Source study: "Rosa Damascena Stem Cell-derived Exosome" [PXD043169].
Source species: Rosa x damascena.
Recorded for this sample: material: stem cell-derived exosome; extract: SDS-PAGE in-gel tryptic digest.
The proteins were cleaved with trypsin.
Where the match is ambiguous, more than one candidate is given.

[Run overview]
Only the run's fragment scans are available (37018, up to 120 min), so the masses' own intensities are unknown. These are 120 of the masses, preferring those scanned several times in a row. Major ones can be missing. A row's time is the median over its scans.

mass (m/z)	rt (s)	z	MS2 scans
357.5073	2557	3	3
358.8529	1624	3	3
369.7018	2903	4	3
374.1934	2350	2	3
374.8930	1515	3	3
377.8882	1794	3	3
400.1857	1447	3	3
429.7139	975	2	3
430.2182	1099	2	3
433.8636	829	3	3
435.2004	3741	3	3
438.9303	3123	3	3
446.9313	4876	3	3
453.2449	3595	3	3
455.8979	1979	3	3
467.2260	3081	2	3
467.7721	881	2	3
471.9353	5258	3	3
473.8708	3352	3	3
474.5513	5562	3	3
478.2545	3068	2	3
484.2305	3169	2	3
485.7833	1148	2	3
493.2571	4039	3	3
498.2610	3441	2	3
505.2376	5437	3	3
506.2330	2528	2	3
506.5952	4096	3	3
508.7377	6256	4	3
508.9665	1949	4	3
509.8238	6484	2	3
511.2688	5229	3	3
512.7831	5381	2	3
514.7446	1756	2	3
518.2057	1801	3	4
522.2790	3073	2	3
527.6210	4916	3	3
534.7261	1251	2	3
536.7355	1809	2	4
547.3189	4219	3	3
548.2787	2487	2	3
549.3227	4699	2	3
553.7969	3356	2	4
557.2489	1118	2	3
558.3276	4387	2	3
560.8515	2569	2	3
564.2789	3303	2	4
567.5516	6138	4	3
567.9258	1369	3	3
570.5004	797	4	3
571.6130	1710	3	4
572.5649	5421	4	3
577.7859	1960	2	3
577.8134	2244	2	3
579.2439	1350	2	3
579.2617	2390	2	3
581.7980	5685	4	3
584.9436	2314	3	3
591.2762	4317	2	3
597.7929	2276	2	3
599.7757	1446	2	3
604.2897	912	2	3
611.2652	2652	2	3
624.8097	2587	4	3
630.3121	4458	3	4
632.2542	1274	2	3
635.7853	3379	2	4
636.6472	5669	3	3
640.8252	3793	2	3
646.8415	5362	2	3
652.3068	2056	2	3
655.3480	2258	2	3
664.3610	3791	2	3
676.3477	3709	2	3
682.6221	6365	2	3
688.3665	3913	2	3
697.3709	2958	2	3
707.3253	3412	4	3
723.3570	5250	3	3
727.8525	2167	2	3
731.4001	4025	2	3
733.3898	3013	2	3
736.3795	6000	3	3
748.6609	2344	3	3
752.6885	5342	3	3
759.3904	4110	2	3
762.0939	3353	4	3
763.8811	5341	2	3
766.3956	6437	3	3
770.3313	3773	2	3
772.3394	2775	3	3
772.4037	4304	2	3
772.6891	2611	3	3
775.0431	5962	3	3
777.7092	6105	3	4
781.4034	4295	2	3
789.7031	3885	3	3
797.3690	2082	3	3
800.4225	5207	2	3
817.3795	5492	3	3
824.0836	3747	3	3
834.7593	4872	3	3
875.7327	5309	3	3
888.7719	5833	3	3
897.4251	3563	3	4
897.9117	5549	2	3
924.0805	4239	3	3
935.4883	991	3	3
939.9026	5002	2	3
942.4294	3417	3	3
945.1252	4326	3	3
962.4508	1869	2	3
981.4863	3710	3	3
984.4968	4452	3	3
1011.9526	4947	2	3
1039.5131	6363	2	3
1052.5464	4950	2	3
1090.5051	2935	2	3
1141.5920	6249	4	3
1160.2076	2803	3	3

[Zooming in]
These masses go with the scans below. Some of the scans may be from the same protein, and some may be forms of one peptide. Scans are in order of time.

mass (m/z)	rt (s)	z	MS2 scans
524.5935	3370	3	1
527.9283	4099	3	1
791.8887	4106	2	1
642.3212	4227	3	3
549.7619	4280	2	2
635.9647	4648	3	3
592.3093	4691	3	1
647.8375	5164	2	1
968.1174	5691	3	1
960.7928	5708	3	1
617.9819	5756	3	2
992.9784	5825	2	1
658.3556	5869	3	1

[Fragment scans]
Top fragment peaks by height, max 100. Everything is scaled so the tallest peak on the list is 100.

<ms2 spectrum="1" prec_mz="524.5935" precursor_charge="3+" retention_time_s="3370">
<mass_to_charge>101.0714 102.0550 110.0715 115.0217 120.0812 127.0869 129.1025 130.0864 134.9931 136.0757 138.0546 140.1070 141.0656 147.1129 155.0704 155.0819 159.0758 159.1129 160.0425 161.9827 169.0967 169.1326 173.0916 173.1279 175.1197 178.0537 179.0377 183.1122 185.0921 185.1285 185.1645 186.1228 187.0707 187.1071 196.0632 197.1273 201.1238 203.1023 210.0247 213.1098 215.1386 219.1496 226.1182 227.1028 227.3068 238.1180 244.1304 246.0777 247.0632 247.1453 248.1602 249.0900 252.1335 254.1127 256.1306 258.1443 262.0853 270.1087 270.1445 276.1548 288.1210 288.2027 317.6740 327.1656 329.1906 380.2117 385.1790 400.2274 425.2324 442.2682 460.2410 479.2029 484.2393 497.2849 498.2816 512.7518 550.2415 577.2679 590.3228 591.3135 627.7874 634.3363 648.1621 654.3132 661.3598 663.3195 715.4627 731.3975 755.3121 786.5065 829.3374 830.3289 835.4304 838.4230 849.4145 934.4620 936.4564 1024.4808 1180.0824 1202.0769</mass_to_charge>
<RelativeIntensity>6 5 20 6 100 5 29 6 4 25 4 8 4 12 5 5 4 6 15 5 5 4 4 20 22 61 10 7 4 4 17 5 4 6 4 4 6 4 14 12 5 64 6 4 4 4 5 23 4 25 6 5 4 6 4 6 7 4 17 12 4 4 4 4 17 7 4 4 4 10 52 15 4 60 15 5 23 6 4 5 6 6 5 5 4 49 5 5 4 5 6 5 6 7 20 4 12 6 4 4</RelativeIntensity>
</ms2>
Proposed peptide: FVATEGEGFHPAPGR [0.99]
From: Phosphotransferase (RchiOBHm_Chr2g0091971, A0A2P6RJV5, Rosa chinensis)
Fragment annotation: 102.0550 = E immonium | 110.0715 = H immonium | 120.0812 = F immonium | 175.1197 = y1 | 219.1496 = a2 | 226.1182 = internal APG | 247.1453 = b2 | 317.6740 = y6 2+ | 329.1906 = y3 | 400.2274 = y4 | 484.2393 = y9 2+ | 497.2849 = y5 | 512.7518 = y10 2+ | 577.2679 = y11 2+ | 627.7874 = y12 2+ | 634.3363 = y6 | 654.3132 = y13-H2O 2+ | 663.3195 = y13 2+ | 838.4230 = y8 | 1024.4808 = y10

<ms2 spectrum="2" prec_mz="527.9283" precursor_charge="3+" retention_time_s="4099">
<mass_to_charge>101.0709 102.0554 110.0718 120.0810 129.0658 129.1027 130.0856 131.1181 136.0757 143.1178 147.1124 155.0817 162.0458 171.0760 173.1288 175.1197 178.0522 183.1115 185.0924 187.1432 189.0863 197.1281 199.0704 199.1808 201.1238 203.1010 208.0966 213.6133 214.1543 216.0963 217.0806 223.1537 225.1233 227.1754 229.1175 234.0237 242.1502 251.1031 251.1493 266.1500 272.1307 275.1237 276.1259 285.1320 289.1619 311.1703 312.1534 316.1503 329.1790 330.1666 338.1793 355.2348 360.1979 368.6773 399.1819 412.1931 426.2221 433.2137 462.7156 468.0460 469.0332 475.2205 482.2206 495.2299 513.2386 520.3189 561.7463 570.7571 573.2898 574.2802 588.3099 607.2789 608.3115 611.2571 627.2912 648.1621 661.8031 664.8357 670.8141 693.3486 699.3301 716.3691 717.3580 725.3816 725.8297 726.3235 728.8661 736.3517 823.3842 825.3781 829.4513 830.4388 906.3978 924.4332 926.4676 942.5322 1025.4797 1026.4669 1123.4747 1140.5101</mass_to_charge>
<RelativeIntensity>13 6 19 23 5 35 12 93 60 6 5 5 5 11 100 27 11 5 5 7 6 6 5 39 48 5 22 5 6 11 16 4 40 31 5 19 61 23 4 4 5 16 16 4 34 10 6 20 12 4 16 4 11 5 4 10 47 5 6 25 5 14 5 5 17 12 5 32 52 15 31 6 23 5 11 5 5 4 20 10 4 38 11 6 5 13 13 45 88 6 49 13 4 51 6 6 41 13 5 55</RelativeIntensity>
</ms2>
Proposed peptide: LQSLDTTSYFHNR [0.99]
From: Putative leucine-rich repeat-containing, plant-type, leucine-rich repeat domain, L (RchiOBHm_Chr3g0480401, A0A2P6RDN4, Rosa chinensis)
Fragment annotation: 101.0709 = Q immonium | 110.0718 = H immonium | 120.0810 = F immonium | 136.0757 = Y immonium | 171.0760 = internal TS-H2O | 173.1288 = internal SL-CO | 175.1197 = y1 | 183.1115 = internal SL-H2O | 185.0924 = internal TT-H2O | 189.0863 = internal TS | 199.0704 = internal DT-H2O | 201.1238 = internal SL | 203.1010 = internal TT | 213.6133 = y3 2+ | 214.1543 = a2 | 216.0963 = internal QS | 217.0806 = internal DT | 225.1233 = b2-NH3 | 229.1175 = internal LD | 242.1502 = b2 | 251.1031 = internal SY | 272.1307 = y2-NH3 | 285.1320 = internal FH | 289.1619 = y2 | 311.1703 = b3-H2O | 312.1534 = b3-NH3 | 316.1503 = internal SLD | 329.1790 = b3 | 330.1666 = internal LDT | 368.6773 = y5 2+ | 412.1931 = y6 2+ | 426.2221 = y3 | 462.7156 = y7 2+ | 513.2386 = y8 2+ | 561.7463 = y9-H2O 2+ | 570.7571 = y9 2+ | 573.2898 = y4 | 627.2912 = y10 2+ | 661.8031 = y11-H2O 2+ | 670.8141 = y11 2+ | 725.8297 = y12-H2O 2+ | 726.3235 = y12-NH3 2+ | 736.3517 = y5 | 823.3842 = y6 | 924.4332 = y7 | 1025.4797 = y8 | 1123.4747 = y9-NH3 | 1140.5101 = y9

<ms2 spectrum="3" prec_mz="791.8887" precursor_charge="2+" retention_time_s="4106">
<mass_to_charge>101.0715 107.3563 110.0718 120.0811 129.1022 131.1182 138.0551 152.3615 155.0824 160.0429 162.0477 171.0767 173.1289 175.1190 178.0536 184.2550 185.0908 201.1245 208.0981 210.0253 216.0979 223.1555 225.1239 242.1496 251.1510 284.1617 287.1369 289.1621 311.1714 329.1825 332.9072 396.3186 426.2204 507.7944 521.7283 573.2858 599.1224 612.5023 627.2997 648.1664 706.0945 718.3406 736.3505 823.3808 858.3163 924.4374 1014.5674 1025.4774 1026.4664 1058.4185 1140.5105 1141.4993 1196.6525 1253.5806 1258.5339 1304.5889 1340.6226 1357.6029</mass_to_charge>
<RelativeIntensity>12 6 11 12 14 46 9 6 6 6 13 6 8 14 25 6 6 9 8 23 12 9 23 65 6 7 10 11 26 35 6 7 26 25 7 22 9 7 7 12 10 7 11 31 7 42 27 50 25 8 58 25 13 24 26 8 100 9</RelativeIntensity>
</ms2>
Proposed peptide: LQSLDTTSYFHNR at M+1 [0.99]
From: Putative leucine-rich repeat-containing, plant-type, leucine-rich repeat domain, L (RchiOBHm_Chr3g0480401, A0A2P6RDN4, Rosa chinensis)
Fragment annotation: 101.0715 = Q immonium | 110.0718 = H immonium | 120.0811 = F immonium | 173.1289 = internal SL-CO | 175.1190 = y1 | 201.1245 = internal SL | 216.0979 = internal QS | 225.1239 = b2-NH3 | 242.1496 = b2 | 289.1621 = y2 | 311.1714 = b3-H2O | 329.1825 = b3 | 426.2204 = y3 | 573.2858 = y4 | 627.2997 = y10 2+ | 736.3505 = y5 | 823.3808 = y6 | 924.4374 = y7 | 1025.4774 = y8 | 1140.5105 = y9 | 1253.5806 = y10 | 1340.6226 = y11

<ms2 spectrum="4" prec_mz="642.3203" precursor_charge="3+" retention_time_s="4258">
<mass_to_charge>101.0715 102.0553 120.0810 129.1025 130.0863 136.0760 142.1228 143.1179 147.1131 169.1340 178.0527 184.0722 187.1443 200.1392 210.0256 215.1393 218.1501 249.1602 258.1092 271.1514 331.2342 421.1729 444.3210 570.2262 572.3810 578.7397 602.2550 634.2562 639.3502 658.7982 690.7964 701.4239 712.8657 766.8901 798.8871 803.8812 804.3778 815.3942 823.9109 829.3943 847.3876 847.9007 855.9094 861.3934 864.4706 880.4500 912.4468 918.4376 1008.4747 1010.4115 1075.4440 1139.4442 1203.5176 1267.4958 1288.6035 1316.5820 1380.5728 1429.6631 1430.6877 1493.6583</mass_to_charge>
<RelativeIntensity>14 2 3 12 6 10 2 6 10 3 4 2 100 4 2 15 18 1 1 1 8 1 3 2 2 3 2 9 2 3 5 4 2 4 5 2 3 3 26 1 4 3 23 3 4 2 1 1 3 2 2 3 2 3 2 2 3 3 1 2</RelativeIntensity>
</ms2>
Proposed peptide: TLND[+57.0215]M[+15.9949]RQEYEQLIAK [0.90]
Fragment annotation: 101.0715 = Q immonium | 102.0553 = E immonium | 129.1025 = y1-H2O | 130.0863 = y1-NH3 | 136.0760 = Y immonium | 147.1131 = y1 | 187.1443 = a2 | 200.1392 = y2-H2O | 215.1393 = b2 | 218.1501 = y2 | 258.1092 = internal QE | 331.2342 = y3 | 421.1729 = internal QEY | 444.3210 = y4 | 572.3810 = y5 | 639.3502 = y10 2+ | 701.4239 = y6 | 712.8657 = y11 2+ | 766.8901 = y12-CH4SO 2+ | 798.8871 = y12 2+ | 804.3778 = b6 | 823.9109 = y13-CH4SO 2+ | 847.3876 = y13-NH3 2+ | 855.9094 = y13 2+ | 864.4706 = y7 | 880.4500 = y14-CH4SO 2+ | 912.4468 = y14 2+

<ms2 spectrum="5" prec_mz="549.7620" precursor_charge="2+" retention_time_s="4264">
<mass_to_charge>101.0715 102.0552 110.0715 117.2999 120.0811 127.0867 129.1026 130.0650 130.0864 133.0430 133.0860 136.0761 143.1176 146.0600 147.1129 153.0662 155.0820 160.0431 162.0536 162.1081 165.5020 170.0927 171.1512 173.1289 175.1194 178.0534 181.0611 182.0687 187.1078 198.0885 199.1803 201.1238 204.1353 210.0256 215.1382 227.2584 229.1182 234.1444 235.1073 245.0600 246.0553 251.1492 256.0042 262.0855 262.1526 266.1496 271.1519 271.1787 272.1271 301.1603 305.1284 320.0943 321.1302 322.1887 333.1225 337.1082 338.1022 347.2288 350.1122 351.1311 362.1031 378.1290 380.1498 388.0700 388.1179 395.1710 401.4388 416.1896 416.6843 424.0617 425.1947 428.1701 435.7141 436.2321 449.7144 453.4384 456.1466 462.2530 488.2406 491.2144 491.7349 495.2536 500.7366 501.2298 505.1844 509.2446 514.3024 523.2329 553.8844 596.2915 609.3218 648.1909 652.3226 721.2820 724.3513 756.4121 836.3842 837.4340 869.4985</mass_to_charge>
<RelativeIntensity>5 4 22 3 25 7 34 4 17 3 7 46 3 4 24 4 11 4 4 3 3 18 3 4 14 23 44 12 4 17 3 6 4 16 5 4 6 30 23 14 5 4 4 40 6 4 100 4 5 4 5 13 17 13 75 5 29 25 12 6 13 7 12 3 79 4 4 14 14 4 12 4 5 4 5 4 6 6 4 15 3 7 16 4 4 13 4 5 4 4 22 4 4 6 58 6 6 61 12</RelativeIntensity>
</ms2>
Proposed peptide: NM[+15.9949]LDFDLSK [0.99]
From: Putative leucine-rich repeat-containing, plant-type, leucine-rich repeat domain, L (RchiOBHm_Chr3g0480401, A0A2P6RDN4, Rosa chinensis)
Fragment annotation: 120.0811 = F immonium | 129.1026 = y1-H2O | 130.0864 = y1-NH3 | 147.1129 = y1 | 198.0885 = b2-CH4SO | 234.1444 = y2 | 245.0600 = b2-NH3 | 262.0855 = b2 | 347.2288 = y3 | 378.1290 = internal DFD | 462.2530 = y4 | 491.2144 = internal LDFD | 609.3218 = y5 | 724.3513 = y6 | 837.4340 = y7

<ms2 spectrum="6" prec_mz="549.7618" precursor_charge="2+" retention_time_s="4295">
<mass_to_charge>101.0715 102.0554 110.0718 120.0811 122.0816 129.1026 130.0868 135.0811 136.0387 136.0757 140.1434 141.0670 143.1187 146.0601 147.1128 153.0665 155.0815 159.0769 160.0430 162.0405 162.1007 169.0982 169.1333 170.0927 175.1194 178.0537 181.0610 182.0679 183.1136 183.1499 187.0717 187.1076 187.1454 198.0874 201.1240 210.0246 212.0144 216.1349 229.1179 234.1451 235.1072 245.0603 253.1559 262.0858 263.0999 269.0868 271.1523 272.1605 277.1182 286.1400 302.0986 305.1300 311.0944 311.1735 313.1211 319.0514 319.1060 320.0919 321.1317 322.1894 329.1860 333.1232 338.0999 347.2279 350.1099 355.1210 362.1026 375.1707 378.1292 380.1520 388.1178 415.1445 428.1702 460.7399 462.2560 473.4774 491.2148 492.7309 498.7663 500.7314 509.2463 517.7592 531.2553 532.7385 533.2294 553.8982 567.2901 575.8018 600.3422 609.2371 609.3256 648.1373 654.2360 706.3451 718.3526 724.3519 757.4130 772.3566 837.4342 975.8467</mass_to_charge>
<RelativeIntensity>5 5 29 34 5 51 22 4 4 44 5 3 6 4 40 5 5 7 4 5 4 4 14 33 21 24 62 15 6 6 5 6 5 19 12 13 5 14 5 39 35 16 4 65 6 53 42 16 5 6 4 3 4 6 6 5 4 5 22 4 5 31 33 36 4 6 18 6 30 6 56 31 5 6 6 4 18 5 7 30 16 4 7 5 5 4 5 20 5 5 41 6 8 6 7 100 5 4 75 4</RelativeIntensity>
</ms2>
Same precursor as scan 5. Shared peaks include scan 5's b2, y1, y2, y3, y4, y5, y6 and y7.
Proposed peptide: NM[+15.9949]LDFDLSK [0.99]
From: Putative leucine-rich repeat-containing, plant-type, leucine-rich repeat domain, L (RchiOBHm_Chr3g0480401, A0A2P6RDN4, Rosa chinensis)
Fragment annotation: 120.0811 = F immonium | 129.1026 = y1-H2O | 130.0868 = y1-NH3 | 147.1128 = y1 | 198.0874 = b2-CH4SO | 216.1349 = y2-H2O | 234.1451 = y2 | 245.0603 = b2-NH3 | 262.0858 = b2 | 311.1735 = b3-CH4SO | 347.2279 = y3 | 375.1707 = b3 | 378.1292 = internal DFD | 462.2560 = y4 | 491.2148 = internal LDFD | 517.7592 = precursor-CH4SO 2+ | 609.3256 = y5 | 706.3451 = y6-H2O | 724.3519 = y6 | 837.4342 = y7

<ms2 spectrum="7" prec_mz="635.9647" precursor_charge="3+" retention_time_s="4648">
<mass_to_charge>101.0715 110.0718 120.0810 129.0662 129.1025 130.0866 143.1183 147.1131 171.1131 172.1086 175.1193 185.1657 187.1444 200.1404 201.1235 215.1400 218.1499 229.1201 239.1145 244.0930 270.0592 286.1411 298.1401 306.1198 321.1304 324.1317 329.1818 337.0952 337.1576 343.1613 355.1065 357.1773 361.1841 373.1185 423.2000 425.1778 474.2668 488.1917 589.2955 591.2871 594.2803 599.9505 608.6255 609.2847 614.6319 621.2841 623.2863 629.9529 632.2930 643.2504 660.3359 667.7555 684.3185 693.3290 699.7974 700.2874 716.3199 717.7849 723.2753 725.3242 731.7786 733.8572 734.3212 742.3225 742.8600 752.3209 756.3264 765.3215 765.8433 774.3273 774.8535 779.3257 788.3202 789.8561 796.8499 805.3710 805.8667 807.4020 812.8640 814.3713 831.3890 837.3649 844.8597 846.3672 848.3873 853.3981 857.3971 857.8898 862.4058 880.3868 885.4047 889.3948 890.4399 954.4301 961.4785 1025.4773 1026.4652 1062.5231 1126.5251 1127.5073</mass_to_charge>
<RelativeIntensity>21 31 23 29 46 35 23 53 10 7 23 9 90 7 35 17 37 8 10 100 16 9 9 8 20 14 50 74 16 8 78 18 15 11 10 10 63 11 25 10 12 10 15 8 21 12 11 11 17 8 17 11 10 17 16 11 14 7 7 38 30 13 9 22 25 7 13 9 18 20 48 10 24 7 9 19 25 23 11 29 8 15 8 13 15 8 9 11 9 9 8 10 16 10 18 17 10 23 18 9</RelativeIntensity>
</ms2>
Compared with scan 4, the neutral mass is about 19.07 Da lighter. Recurring here: scan 4's b2, y1 and y2. Moved by the same mass, divided by the ion's charge: that scan's y13 2+ to 846.3672.
Proposed peptide: TLNDM[+15.9949]RQEYEQLIAK with a potassium ion in place of a proton (+37.956 Da); the site is not settled [0.90]
Fragment annotation: 101.0715 = Q immonium | 129.1025 = y1-H2O | 130.0866 = y1-NH3 | 147.1131 = y1 | 187.1444 = a2 | 200.1404 = y2-H2O | 201.1235 = y2-NH3 | 215.1400 = b2 | 218.1499 = y2 | 329.1818 = b3 | 614.6319 = precursor-CH4SO 3+ | 629.9529 = precursor-H2O 3+ | 667.7555 = b10 2+ | 723.2753 = b11-NH3 2+ | 731.7786 = b11 2+ | 779.3257 = b12-H2O 2+ | 788.3202 = b12 2+ | 814.3713 = y13-CH4SO 2+ | 837.3649 = y13-H2O 2+ | 844.8597 = b13 2+ | 846.3672 = y13 2+ | 880.3868 = b14 2+

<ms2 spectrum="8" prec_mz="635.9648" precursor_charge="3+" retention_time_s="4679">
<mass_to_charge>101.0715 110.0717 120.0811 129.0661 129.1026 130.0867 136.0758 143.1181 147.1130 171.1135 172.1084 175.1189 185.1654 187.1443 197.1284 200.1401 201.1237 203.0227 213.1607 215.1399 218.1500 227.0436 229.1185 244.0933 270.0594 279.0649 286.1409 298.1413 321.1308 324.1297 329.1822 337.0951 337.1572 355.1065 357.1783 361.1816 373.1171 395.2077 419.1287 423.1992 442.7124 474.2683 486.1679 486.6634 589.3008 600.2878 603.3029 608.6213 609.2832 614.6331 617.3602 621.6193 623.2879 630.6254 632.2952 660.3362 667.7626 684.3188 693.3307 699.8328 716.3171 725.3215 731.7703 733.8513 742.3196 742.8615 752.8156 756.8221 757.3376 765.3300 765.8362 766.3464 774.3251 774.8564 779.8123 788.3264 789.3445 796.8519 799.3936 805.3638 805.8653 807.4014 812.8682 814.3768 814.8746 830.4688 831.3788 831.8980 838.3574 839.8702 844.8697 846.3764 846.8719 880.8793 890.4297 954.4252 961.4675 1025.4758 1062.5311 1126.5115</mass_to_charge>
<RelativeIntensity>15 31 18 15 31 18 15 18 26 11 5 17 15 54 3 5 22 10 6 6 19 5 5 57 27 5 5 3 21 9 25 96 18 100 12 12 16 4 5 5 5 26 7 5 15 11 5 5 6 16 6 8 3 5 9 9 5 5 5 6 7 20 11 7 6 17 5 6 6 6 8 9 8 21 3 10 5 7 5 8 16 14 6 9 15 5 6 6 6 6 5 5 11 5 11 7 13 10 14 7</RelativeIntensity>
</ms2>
Proposed peptide: TLNDM[+15.9949]RQEYEQLIAK with a potassium ion in place of a proton (+37.956 Da) (unlocalised) [0.40]
Fragment annotation: 101.0715 = Q immonium | 129.1026 = y1-H2O | 130.0867 = y1-NH3 | 136.0758 = Y immonium | 147.1130 = y1 | 187.1443 = a2 | 197.1284 = b2-H2O | 200.1401 = y2-H2O | 201.1237 = y2-NH3 | 215.1399 = b2 | 218.1500 = y2 | 329.1822 = b3 | 361.1816 = y6-H2O 2+ | 442.7124 = y7-H2O 2+ | 614.6331 = precursor-CH4SO 3+ | 667.7626 = b10 2+ | 779.8123 = b12-NH3 2+ | 788.3264 = b12 2+ | 789.3445 = y12 2+ | 814.3768 = y13-CH4SO 2+ | 814.8746 = y13-CH4SO 2+ isotope | 844.8697 = b13 2+ | 846.3764 = y13 2+ | 846.8719 = y13 2+ isotope

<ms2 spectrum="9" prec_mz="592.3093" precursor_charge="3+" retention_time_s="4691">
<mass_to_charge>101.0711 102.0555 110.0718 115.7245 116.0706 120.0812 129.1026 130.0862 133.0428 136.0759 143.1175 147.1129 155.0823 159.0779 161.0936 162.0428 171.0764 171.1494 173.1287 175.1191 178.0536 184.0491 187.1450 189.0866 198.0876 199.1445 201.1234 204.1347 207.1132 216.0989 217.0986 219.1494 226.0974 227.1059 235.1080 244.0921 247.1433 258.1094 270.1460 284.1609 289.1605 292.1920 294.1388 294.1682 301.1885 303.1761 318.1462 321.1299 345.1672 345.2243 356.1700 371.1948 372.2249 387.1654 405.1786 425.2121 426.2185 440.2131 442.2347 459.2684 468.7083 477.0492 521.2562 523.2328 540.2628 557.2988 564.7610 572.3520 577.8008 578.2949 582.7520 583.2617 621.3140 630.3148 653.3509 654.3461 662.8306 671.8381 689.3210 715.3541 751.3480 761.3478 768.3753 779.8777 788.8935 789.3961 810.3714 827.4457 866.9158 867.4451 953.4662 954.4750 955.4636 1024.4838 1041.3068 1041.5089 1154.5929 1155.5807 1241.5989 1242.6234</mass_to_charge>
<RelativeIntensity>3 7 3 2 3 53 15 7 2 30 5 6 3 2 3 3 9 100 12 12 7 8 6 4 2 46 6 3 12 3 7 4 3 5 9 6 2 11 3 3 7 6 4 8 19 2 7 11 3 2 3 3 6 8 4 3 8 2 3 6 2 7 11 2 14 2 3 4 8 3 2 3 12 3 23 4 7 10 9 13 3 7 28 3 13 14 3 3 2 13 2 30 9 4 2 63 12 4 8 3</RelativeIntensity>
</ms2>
Proposed peptide: VVFSTSLSSVDLNHNR [0.99]
From: Putative leucine-rich repeat-containing, plant-type, leucine-rich repeat domain, L (RchiOBHm_Chr3g0480401, A0A2P6RDN4, Rosa chinensis)
Fragment annotation: 110.0718 = H immonium | 120.0812 = F immonium | 161.0936 = internal ST-CO | 171.0764 = internal ST-H2O | 171.1494 = a2 | 173.1287 = internal SL-CO | 175.1191 = y1 | 189.0866 = internal ST | 199.1445 = b2 | 201.1234 = internal SL | 207.1132 = internal FS-CO | 217.0986 = internal FS-H2O | 219.1494 = internal VF-CO | 235.1080 = internal FS | 247.1433 = internal VF | 289.1605 = y2 | 426.2185 = y3 | 521.2562 = y9 2+ | 523.2328 = y4-NH3 | 540.2628 = y4 | 577.8008 = y10 2+ | 653.3509 = y5 | 662.8306 = y12-H2O 2+ | 671.8381 = y12 2+ | 715.3541 = y13 2+ | 751.3480 = y6-NH3 | 768.3753 = y6 | 779.8777 = y14-H2O 2+ | 788.8935 = y14 2+ | 789.3961 = y14 2+ isotope | 867.4451 = y7 | 954.4750 = y8 | 1024.4838 = y9-NH3 | 1041.5089 = y9 | 1154.5929 = y10

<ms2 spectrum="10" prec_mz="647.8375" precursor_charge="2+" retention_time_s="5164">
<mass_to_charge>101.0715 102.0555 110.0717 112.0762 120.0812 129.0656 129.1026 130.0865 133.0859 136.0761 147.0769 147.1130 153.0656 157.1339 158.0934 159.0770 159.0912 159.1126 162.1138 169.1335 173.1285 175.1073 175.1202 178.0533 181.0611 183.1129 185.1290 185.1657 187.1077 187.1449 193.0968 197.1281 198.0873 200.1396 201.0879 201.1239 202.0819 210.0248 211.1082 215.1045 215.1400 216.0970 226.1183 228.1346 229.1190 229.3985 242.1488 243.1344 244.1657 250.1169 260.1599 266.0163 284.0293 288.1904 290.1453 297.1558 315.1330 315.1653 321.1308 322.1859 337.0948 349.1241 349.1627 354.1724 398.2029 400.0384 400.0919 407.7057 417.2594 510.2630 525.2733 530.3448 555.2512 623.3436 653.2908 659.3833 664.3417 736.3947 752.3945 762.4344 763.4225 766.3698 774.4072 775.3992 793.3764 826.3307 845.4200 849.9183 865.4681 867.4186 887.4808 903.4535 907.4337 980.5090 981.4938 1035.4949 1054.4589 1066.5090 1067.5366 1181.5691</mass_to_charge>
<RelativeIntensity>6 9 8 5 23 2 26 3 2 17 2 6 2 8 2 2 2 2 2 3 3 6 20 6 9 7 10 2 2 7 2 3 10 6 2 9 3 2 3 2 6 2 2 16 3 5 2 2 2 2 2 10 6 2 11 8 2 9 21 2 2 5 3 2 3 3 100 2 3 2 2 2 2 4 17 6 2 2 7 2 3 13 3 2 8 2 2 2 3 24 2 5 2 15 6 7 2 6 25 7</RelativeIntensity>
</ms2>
Proposed peptide: INSLTIFTDDR [0.99]
From: Putative leucine-rich repeat-containing, plant-type, leucine-rich repeat domain, L (RchiOBHm_Chr3g0480401, A0A2P6RDN4, Rosa chinensis)
Fragment annotation: 120.0812 = F immonium | 158.0934 = y1-NH3 | 175.1202 = y1 | 200.1396 = a2 | 211.1082 = b2-NH3 | 228.1346 = b2 | 290.1453 = y2 | 297.1558 = b3-H2O | 315.1653 = b3 | 525.2733 = y9-H2O 2+ | 653.2908 = y5 | 766.3698 = y6 | 867.4186 = y7 | 980.5090 = y8 | 1067.5366 = y9 | 1181.5691 = y10

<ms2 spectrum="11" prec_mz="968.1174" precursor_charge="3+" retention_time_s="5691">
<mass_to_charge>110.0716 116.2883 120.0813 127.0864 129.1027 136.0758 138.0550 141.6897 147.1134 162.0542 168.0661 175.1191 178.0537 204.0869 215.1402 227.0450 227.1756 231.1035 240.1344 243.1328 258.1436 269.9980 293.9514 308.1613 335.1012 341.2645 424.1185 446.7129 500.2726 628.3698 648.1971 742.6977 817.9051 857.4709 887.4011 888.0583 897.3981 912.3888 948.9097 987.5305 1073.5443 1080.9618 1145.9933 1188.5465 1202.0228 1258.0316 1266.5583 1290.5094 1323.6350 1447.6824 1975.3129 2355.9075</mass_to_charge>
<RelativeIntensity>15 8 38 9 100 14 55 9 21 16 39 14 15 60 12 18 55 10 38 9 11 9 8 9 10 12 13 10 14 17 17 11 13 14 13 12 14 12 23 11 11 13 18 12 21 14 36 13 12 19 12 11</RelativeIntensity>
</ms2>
Proposed peptide: LEKEIETYHNLLEGGQEDFESSGAGK with a sodium ion in place of a proton (+21.982 Da) (unlocalised) [0.40]
Fragment annotation: 110.0716 = H immonium | 120.0813 = F immonium | 129.1027 = y1-H2O | 136.0758 = Y immonium | 147.1134 = y1 | 215.1402 = a2 | 243.1328 = b2 | 258.1436 = y3-NH3 | 500.2726 = b4 | 887.4011 = y24 3+ | 897.3981 = y9 | 948.9097 = y18 2+ | 1080.9618 = y20 2+ | 1202.0228 = y22 2+ | 1258.0316 = y23-NH3 2+ | 1266.5583 = y23 2+ | 1290.5094 = y13

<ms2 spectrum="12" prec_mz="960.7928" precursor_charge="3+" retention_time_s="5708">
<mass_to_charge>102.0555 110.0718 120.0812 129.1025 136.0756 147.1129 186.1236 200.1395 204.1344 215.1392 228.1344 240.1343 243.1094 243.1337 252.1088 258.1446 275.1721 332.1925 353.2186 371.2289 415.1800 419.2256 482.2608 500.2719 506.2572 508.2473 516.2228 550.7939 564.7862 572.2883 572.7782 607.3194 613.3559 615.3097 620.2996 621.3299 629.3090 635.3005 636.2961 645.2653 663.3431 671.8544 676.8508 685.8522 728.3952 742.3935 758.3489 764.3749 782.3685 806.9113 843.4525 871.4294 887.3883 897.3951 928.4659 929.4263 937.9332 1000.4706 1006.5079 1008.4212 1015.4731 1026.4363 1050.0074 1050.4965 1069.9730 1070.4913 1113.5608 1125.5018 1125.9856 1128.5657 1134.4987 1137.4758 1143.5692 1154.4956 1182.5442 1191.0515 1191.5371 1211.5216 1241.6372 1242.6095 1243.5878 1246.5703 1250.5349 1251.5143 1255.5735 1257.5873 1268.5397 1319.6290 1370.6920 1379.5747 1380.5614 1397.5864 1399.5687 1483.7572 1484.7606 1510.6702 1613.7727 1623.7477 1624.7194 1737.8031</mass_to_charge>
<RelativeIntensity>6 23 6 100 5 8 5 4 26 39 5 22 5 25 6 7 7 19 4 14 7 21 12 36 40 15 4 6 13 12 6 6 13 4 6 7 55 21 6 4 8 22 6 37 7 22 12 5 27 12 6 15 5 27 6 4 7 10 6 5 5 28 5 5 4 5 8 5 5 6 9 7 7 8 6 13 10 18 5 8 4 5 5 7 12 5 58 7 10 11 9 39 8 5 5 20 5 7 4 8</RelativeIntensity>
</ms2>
Proposed peptide: LEKEIETYHNLLEGGQEDFESSGAGK [0.99]
Fragment annotation: 102.0555 = E immonium | 110.0718 = H immonium | 120.0812 = F immonium | 129.1025 = y1-H2O | 136.0756 = Y immonium | 147.1129 = y1 | 186.1236 = y2-H2O | 200.1395 = internal NL-CO | 204.1344 = y2 | 215.1392 = a2 | 228.1344 = internal NL | 243.1094 = internal GGQ | 243.1337 = b2 | 252.1088 = internal HN | 258.1446 = y3-NH3 | 275.1721 = y3 | 332.1925 = y4 | 353.2186 = b3-H2O | 371.2289 = b3 | 419.2256 = y5 | 482.2608 = b4-H2O | 500.2719 = b4 | 506.2572 = y6 | 516.2228 = internal TYHN | 572.2883 = b9 2+ | 613.3559 = b5 | 620.2996 = b10-H2O 2+ | 629.3090 = b10 2+ | 635.3005 = y7 | 676.8508 = b11-H2O 2+ | 685.8522 = b11 2+ | 742.3935 = b6 | 782.3685 = y8 | 806.9113 = b13 2+ | 843.4525 = b7 | 897.3951 = y9 | 929.4263 = y18-NH3 2+ | 937.9332 = y18 2+ | 1006.5079 = b8 | 1008.4212 = y10-H2O | 1026.4363 = y10 | 1050.0074 = b18 2+ | 1069.9730 = y20 2+ | 1125.5018 = y21-H2O 2+ | 1125.9856 = y21-NH3 2+ | 1134.4987 = y21 2+ | 1137.4758 = y11-NH3 | 1143.5692 = b9 | 1154.4956 = y11 | 1182.5442 = y22-NH3 2+ | 1191.0515 = y22 2+ | 1211.5216 = y12 | 1246.5703 = y23-H2O 2+ | 1250.5349 = y13-H2O | 1251.5143 = y13-NH3 | 1255.5735 = y23 2+ | 1268.5397 = y13 | 1319.6290 = y24 2+ | 1370.6920 = b11 | 1379.5747 = y14-H2O | 1380.5614 = y14-NH3 | 1397.5864 = y14 | 1510.6702 = y15 | 1623.7477 = y16 | 1737.8031 = y17

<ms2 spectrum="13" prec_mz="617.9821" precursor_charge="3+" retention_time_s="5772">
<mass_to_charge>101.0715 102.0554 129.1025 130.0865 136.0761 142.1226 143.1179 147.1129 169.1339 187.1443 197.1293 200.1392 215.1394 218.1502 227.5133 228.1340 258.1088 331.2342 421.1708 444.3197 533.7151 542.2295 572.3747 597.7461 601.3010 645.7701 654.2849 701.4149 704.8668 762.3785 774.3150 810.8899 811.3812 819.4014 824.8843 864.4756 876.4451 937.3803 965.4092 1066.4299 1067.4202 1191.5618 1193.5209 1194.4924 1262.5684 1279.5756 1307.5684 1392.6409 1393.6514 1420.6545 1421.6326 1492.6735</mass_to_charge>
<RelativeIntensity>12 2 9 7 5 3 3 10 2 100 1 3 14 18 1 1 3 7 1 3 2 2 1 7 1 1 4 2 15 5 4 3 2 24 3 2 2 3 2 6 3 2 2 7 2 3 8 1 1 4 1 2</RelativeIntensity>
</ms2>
Relative to scan 4, the neutral mass is about 73.01 Da lighter. Shared peaks include scan 4's b2, y1, y2, y3, y4, y5, y6 and y7. Shifted by that mass, divided by the ion's charge: that scan's y12 2+ to 762.3785, y13 2+ to 819.4014.
Proposed peptide: TLNDMRQEYEQLIAK [0.99]
Fragment annotation: 101.0715 = Q immonium | 102.0554 = E immonium | 129.1025 = y1-H2O | 130.0865 = y1-NH3 | 136.0761 = Y immonium | 147.1129 = y1 | 187.1443 = a2 | 197.1293 = b2-H2O | 200.1392 = y2-H2O | 215.1394 = b2 | 218.1502 = y2 | 228.1340 = internal LN | 258.1088 = internal QE | 331.2342 = y3 | 421.1708 = internal QEY | 444.3197 = y4 | 572.3747 = y5 | 701.4149 = y6 | 704.8668 = y11 2+ | 762.3785 = y12 2+ | 810.8899 = y13-NH3 2+ | 819.4014 = y13 2+ | 864.4756 = y7

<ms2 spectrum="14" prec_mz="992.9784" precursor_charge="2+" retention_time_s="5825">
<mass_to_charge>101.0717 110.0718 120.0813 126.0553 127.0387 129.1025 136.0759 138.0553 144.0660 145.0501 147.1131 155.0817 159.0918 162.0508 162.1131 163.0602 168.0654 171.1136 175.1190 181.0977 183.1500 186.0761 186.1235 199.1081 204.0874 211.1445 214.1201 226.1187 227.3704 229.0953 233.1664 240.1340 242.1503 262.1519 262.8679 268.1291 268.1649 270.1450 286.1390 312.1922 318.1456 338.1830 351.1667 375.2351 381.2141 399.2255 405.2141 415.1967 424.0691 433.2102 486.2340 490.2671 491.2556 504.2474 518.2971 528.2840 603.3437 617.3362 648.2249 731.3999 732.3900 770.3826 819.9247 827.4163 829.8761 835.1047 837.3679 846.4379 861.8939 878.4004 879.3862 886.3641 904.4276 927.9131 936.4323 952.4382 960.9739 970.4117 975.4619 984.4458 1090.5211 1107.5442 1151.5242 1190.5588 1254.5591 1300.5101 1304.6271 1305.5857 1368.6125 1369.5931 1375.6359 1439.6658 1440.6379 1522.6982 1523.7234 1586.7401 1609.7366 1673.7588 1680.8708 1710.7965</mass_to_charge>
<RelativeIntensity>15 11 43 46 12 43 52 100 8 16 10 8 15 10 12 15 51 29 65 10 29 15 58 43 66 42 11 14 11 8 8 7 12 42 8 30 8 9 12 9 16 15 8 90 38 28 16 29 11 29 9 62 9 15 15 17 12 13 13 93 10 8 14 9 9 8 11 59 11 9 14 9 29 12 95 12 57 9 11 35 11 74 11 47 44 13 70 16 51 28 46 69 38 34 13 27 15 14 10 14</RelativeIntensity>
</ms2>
Proposed peptide: IPTSFANM[+15.9949]NFDQIDLSR [0.99]
From: Putative leucine-rich repeat-containing, plant-type, leucine-rich repeat domain, L (RchiOBHm_Chr3g0480401, A0A2P6RDN4, Rosa chinensis)
Fragment annotation: 101.0717 = Q immonium | 120.0813 = F immonium | 171.1136 = internal PT-CO | 175.1190 = y1 | 181.0977 = internal PT-H2O | 183.1500 = a2 | 199.1081 = internal PT | 211.1445 = b2 | 242.1503 = internal QI | 262.1519 = y2 | 268.1291 = internal PTS-H2O | 286.1390 = internal PTS | 312.1922 = b3 | 375.2351 = y3 | 381.2141 = b4-H2O | 399.2255 = b4 | 433.2102 = internal PTSF | 490.2671 = y4 | 504.2474 = internal FDQI | 528.2840 = b5-H2O | 603.3437 = y5 | 617.3362 = b6 | 731.3999 = y6 | 837.3679 = y14 2+ | 846.4379 = y7 | 878.4004 = b8 | 879.3862 = y15-NH3 2+ | 927.9131 = y16-NH3 2+ | 936.4323 = y16 2+ | 960.9739 = precursor-CH4SO 2+ | 984.4458 = precursor-NH3 2+ | 1090.5211 = y9-NH3 | 1107.5442 = y9 | 1254.5591 = b11 | 1304.6271 = y11-CH4SO | 1368.6125 = y11 | 1439.6658 = y12 | 1586.7401 = y13 | 1673.7588 = y14

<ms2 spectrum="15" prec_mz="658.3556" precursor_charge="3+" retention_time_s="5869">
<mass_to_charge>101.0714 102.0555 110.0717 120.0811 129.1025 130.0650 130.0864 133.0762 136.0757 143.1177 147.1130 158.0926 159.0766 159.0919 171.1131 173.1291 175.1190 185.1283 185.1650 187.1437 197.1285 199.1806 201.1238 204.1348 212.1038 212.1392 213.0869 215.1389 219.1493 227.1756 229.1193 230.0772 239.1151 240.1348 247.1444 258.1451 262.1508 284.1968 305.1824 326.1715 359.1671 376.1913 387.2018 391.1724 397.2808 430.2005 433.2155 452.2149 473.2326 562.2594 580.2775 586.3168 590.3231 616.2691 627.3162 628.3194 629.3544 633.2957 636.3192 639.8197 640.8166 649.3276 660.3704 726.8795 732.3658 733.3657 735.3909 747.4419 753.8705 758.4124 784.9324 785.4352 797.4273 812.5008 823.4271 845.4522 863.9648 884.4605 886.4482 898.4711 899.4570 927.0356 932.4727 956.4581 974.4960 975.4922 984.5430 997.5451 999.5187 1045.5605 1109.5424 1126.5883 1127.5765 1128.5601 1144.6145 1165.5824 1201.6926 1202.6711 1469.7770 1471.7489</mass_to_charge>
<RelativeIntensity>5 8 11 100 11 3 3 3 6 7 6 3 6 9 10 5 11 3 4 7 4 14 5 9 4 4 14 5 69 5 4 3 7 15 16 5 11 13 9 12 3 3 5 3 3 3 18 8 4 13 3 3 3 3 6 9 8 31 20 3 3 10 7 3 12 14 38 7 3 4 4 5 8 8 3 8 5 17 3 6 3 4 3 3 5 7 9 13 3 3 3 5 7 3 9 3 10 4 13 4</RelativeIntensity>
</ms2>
Proposed peptide: FVGTVPDLFLSHNQLTGK [0.99]
From: Putative leucine-rich repeat-containing, plant-type, leucine-rich repeat domain, L (RchiOBHm_Chr3g0480401, A0A2P6RDN4, Rosa chinensis)
Fragment annotation: 101.0714 = Q immonium | 110.0717 = H immonium | 120.0811 = F immonium | 129.1025 = y1-H2O | 130.0864 = y1-NH3 | 147.1130 = y1 | 159.0766 = internal GT | 187.1437 = internal LT-CO | 197.1285 = internal VP | 201.1238 = y4-NH3 2+ | 204.1348 = y2 | 213.0869 = internal PD | 215.1389 = internal LT | 219.1493 = a2 | 229.1193 = internal DL | 240.1348 = internal VGT-H2O | 247.1444 = b2 | 258.1451 = internal VGT | 305.1824 = y3 | 326.1715 = internal PDL | 387.2018 = b4-H2O | 629.3544 = y11 2+ | 660.3704 = y6 | 726.8795 = y13-NH3 2+ | 735.3909 = y13 2+ | 784.9324 = y14 2+ | 785.4352 = y14 2+ isotope | 797.4273 = y7 | 863.9648 = y16 2+ | 884.4605 = y8 | 997.5451 = y9 | 1144.6145 = y10 | 1469.7770 = y13
Probably co-isolated: AVILQGSNDVELVAEGNSR (3+, m/z 657.68): 171.1131 = b2 | 175.1190 = y1 | 262.1508 = y2 | 284.1968 = b3 | 397.2808 = b4 | 433.2155 = y4 | 562.2594 = y5 | 633.2957 = y6 | 732.3658 = y7 | 845.4522 = y8 | 898.4711 = b9 | 974.4960 = y9

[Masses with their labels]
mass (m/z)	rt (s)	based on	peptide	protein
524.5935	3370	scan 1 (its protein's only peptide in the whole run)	FVATEGEGFHPAPGR	Phosphotransferase (A0A2P6RJV5) (rests on one peptide)
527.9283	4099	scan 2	LQSLDTTSYFHNR	Putative leucine-rich repeat-containing, plant-type, leucine-rich repeat domain, L (A0A2P6RDN4)
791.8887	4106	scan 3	LQSLDTTSYFHNR at M+1	Putative leucine-rich repeat-containing, plant-type, leucine-rich repeat domain, L (A0A2P6RDN4)
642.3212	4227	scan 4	TLND[+57.0215]M[+15.9949]RQEYEQLIAK	-
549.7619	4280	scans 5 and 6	NM[+15.9949]LDFDLSK	Putative leucine-rich repeat-containing, plant-type, leucine-rich repeat domain, L (A0A2P6RDN4)
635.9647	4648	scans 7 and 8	TLNDM[+15.9949]RQEYEQLIAK and a potassium ion in place of a proton (+37.956 Da), position not fixed by the fragments	-
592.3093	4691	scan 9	VVFSTSLSSVDLNHNR	Putative leucine-rich repeat-containing, plant-type, leucine-rich repeat domain, L (A0A2P6RDN4)
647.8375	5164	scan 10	INSLTIFTDDR	Putative leucine-rich repeat-containing, plant-type, leucine-rich repeat domain, L (A0A2P6RDN4)
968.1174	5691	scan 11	LEKEIETYHNLLEGGQEDFESSGAGK + a sodium ion in place of a proton (+21.982 Da) (site open) (only a guess)	-
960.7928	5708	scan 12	LEKEIETYHNLLEGGQEDFESSGAGK	-
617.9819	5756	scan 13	TLNDMRQEYEQLIAK	-
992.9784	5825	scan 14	IPTSFANM[+15.9949]NFDQIDLSR	Putative leucine-rich repeat-containing, plant-type, leucine-rich repeat domain, L (A0A2P6RDN4)
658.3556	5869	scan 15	FVGTVPDLFLSHNQLTGK	Putative leucine-rich repeat-containing, plant-type, leucine-rich repeat domain, L (A0A2P6RDN4)

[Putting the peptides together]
- Scans 2, 3, 5, 6, 9, 10, 14 and 15: 6 peptides of Putative leucine-rich repeat-containing, plant-type, leucine-rich repeat domain, L (RchiOBHm_Chr3g0480401, A0A2P6RDN4, Rosa chinensis). These scans cover residues 73-83, 192-226, 251-275 and 310-322 of its 332 residues.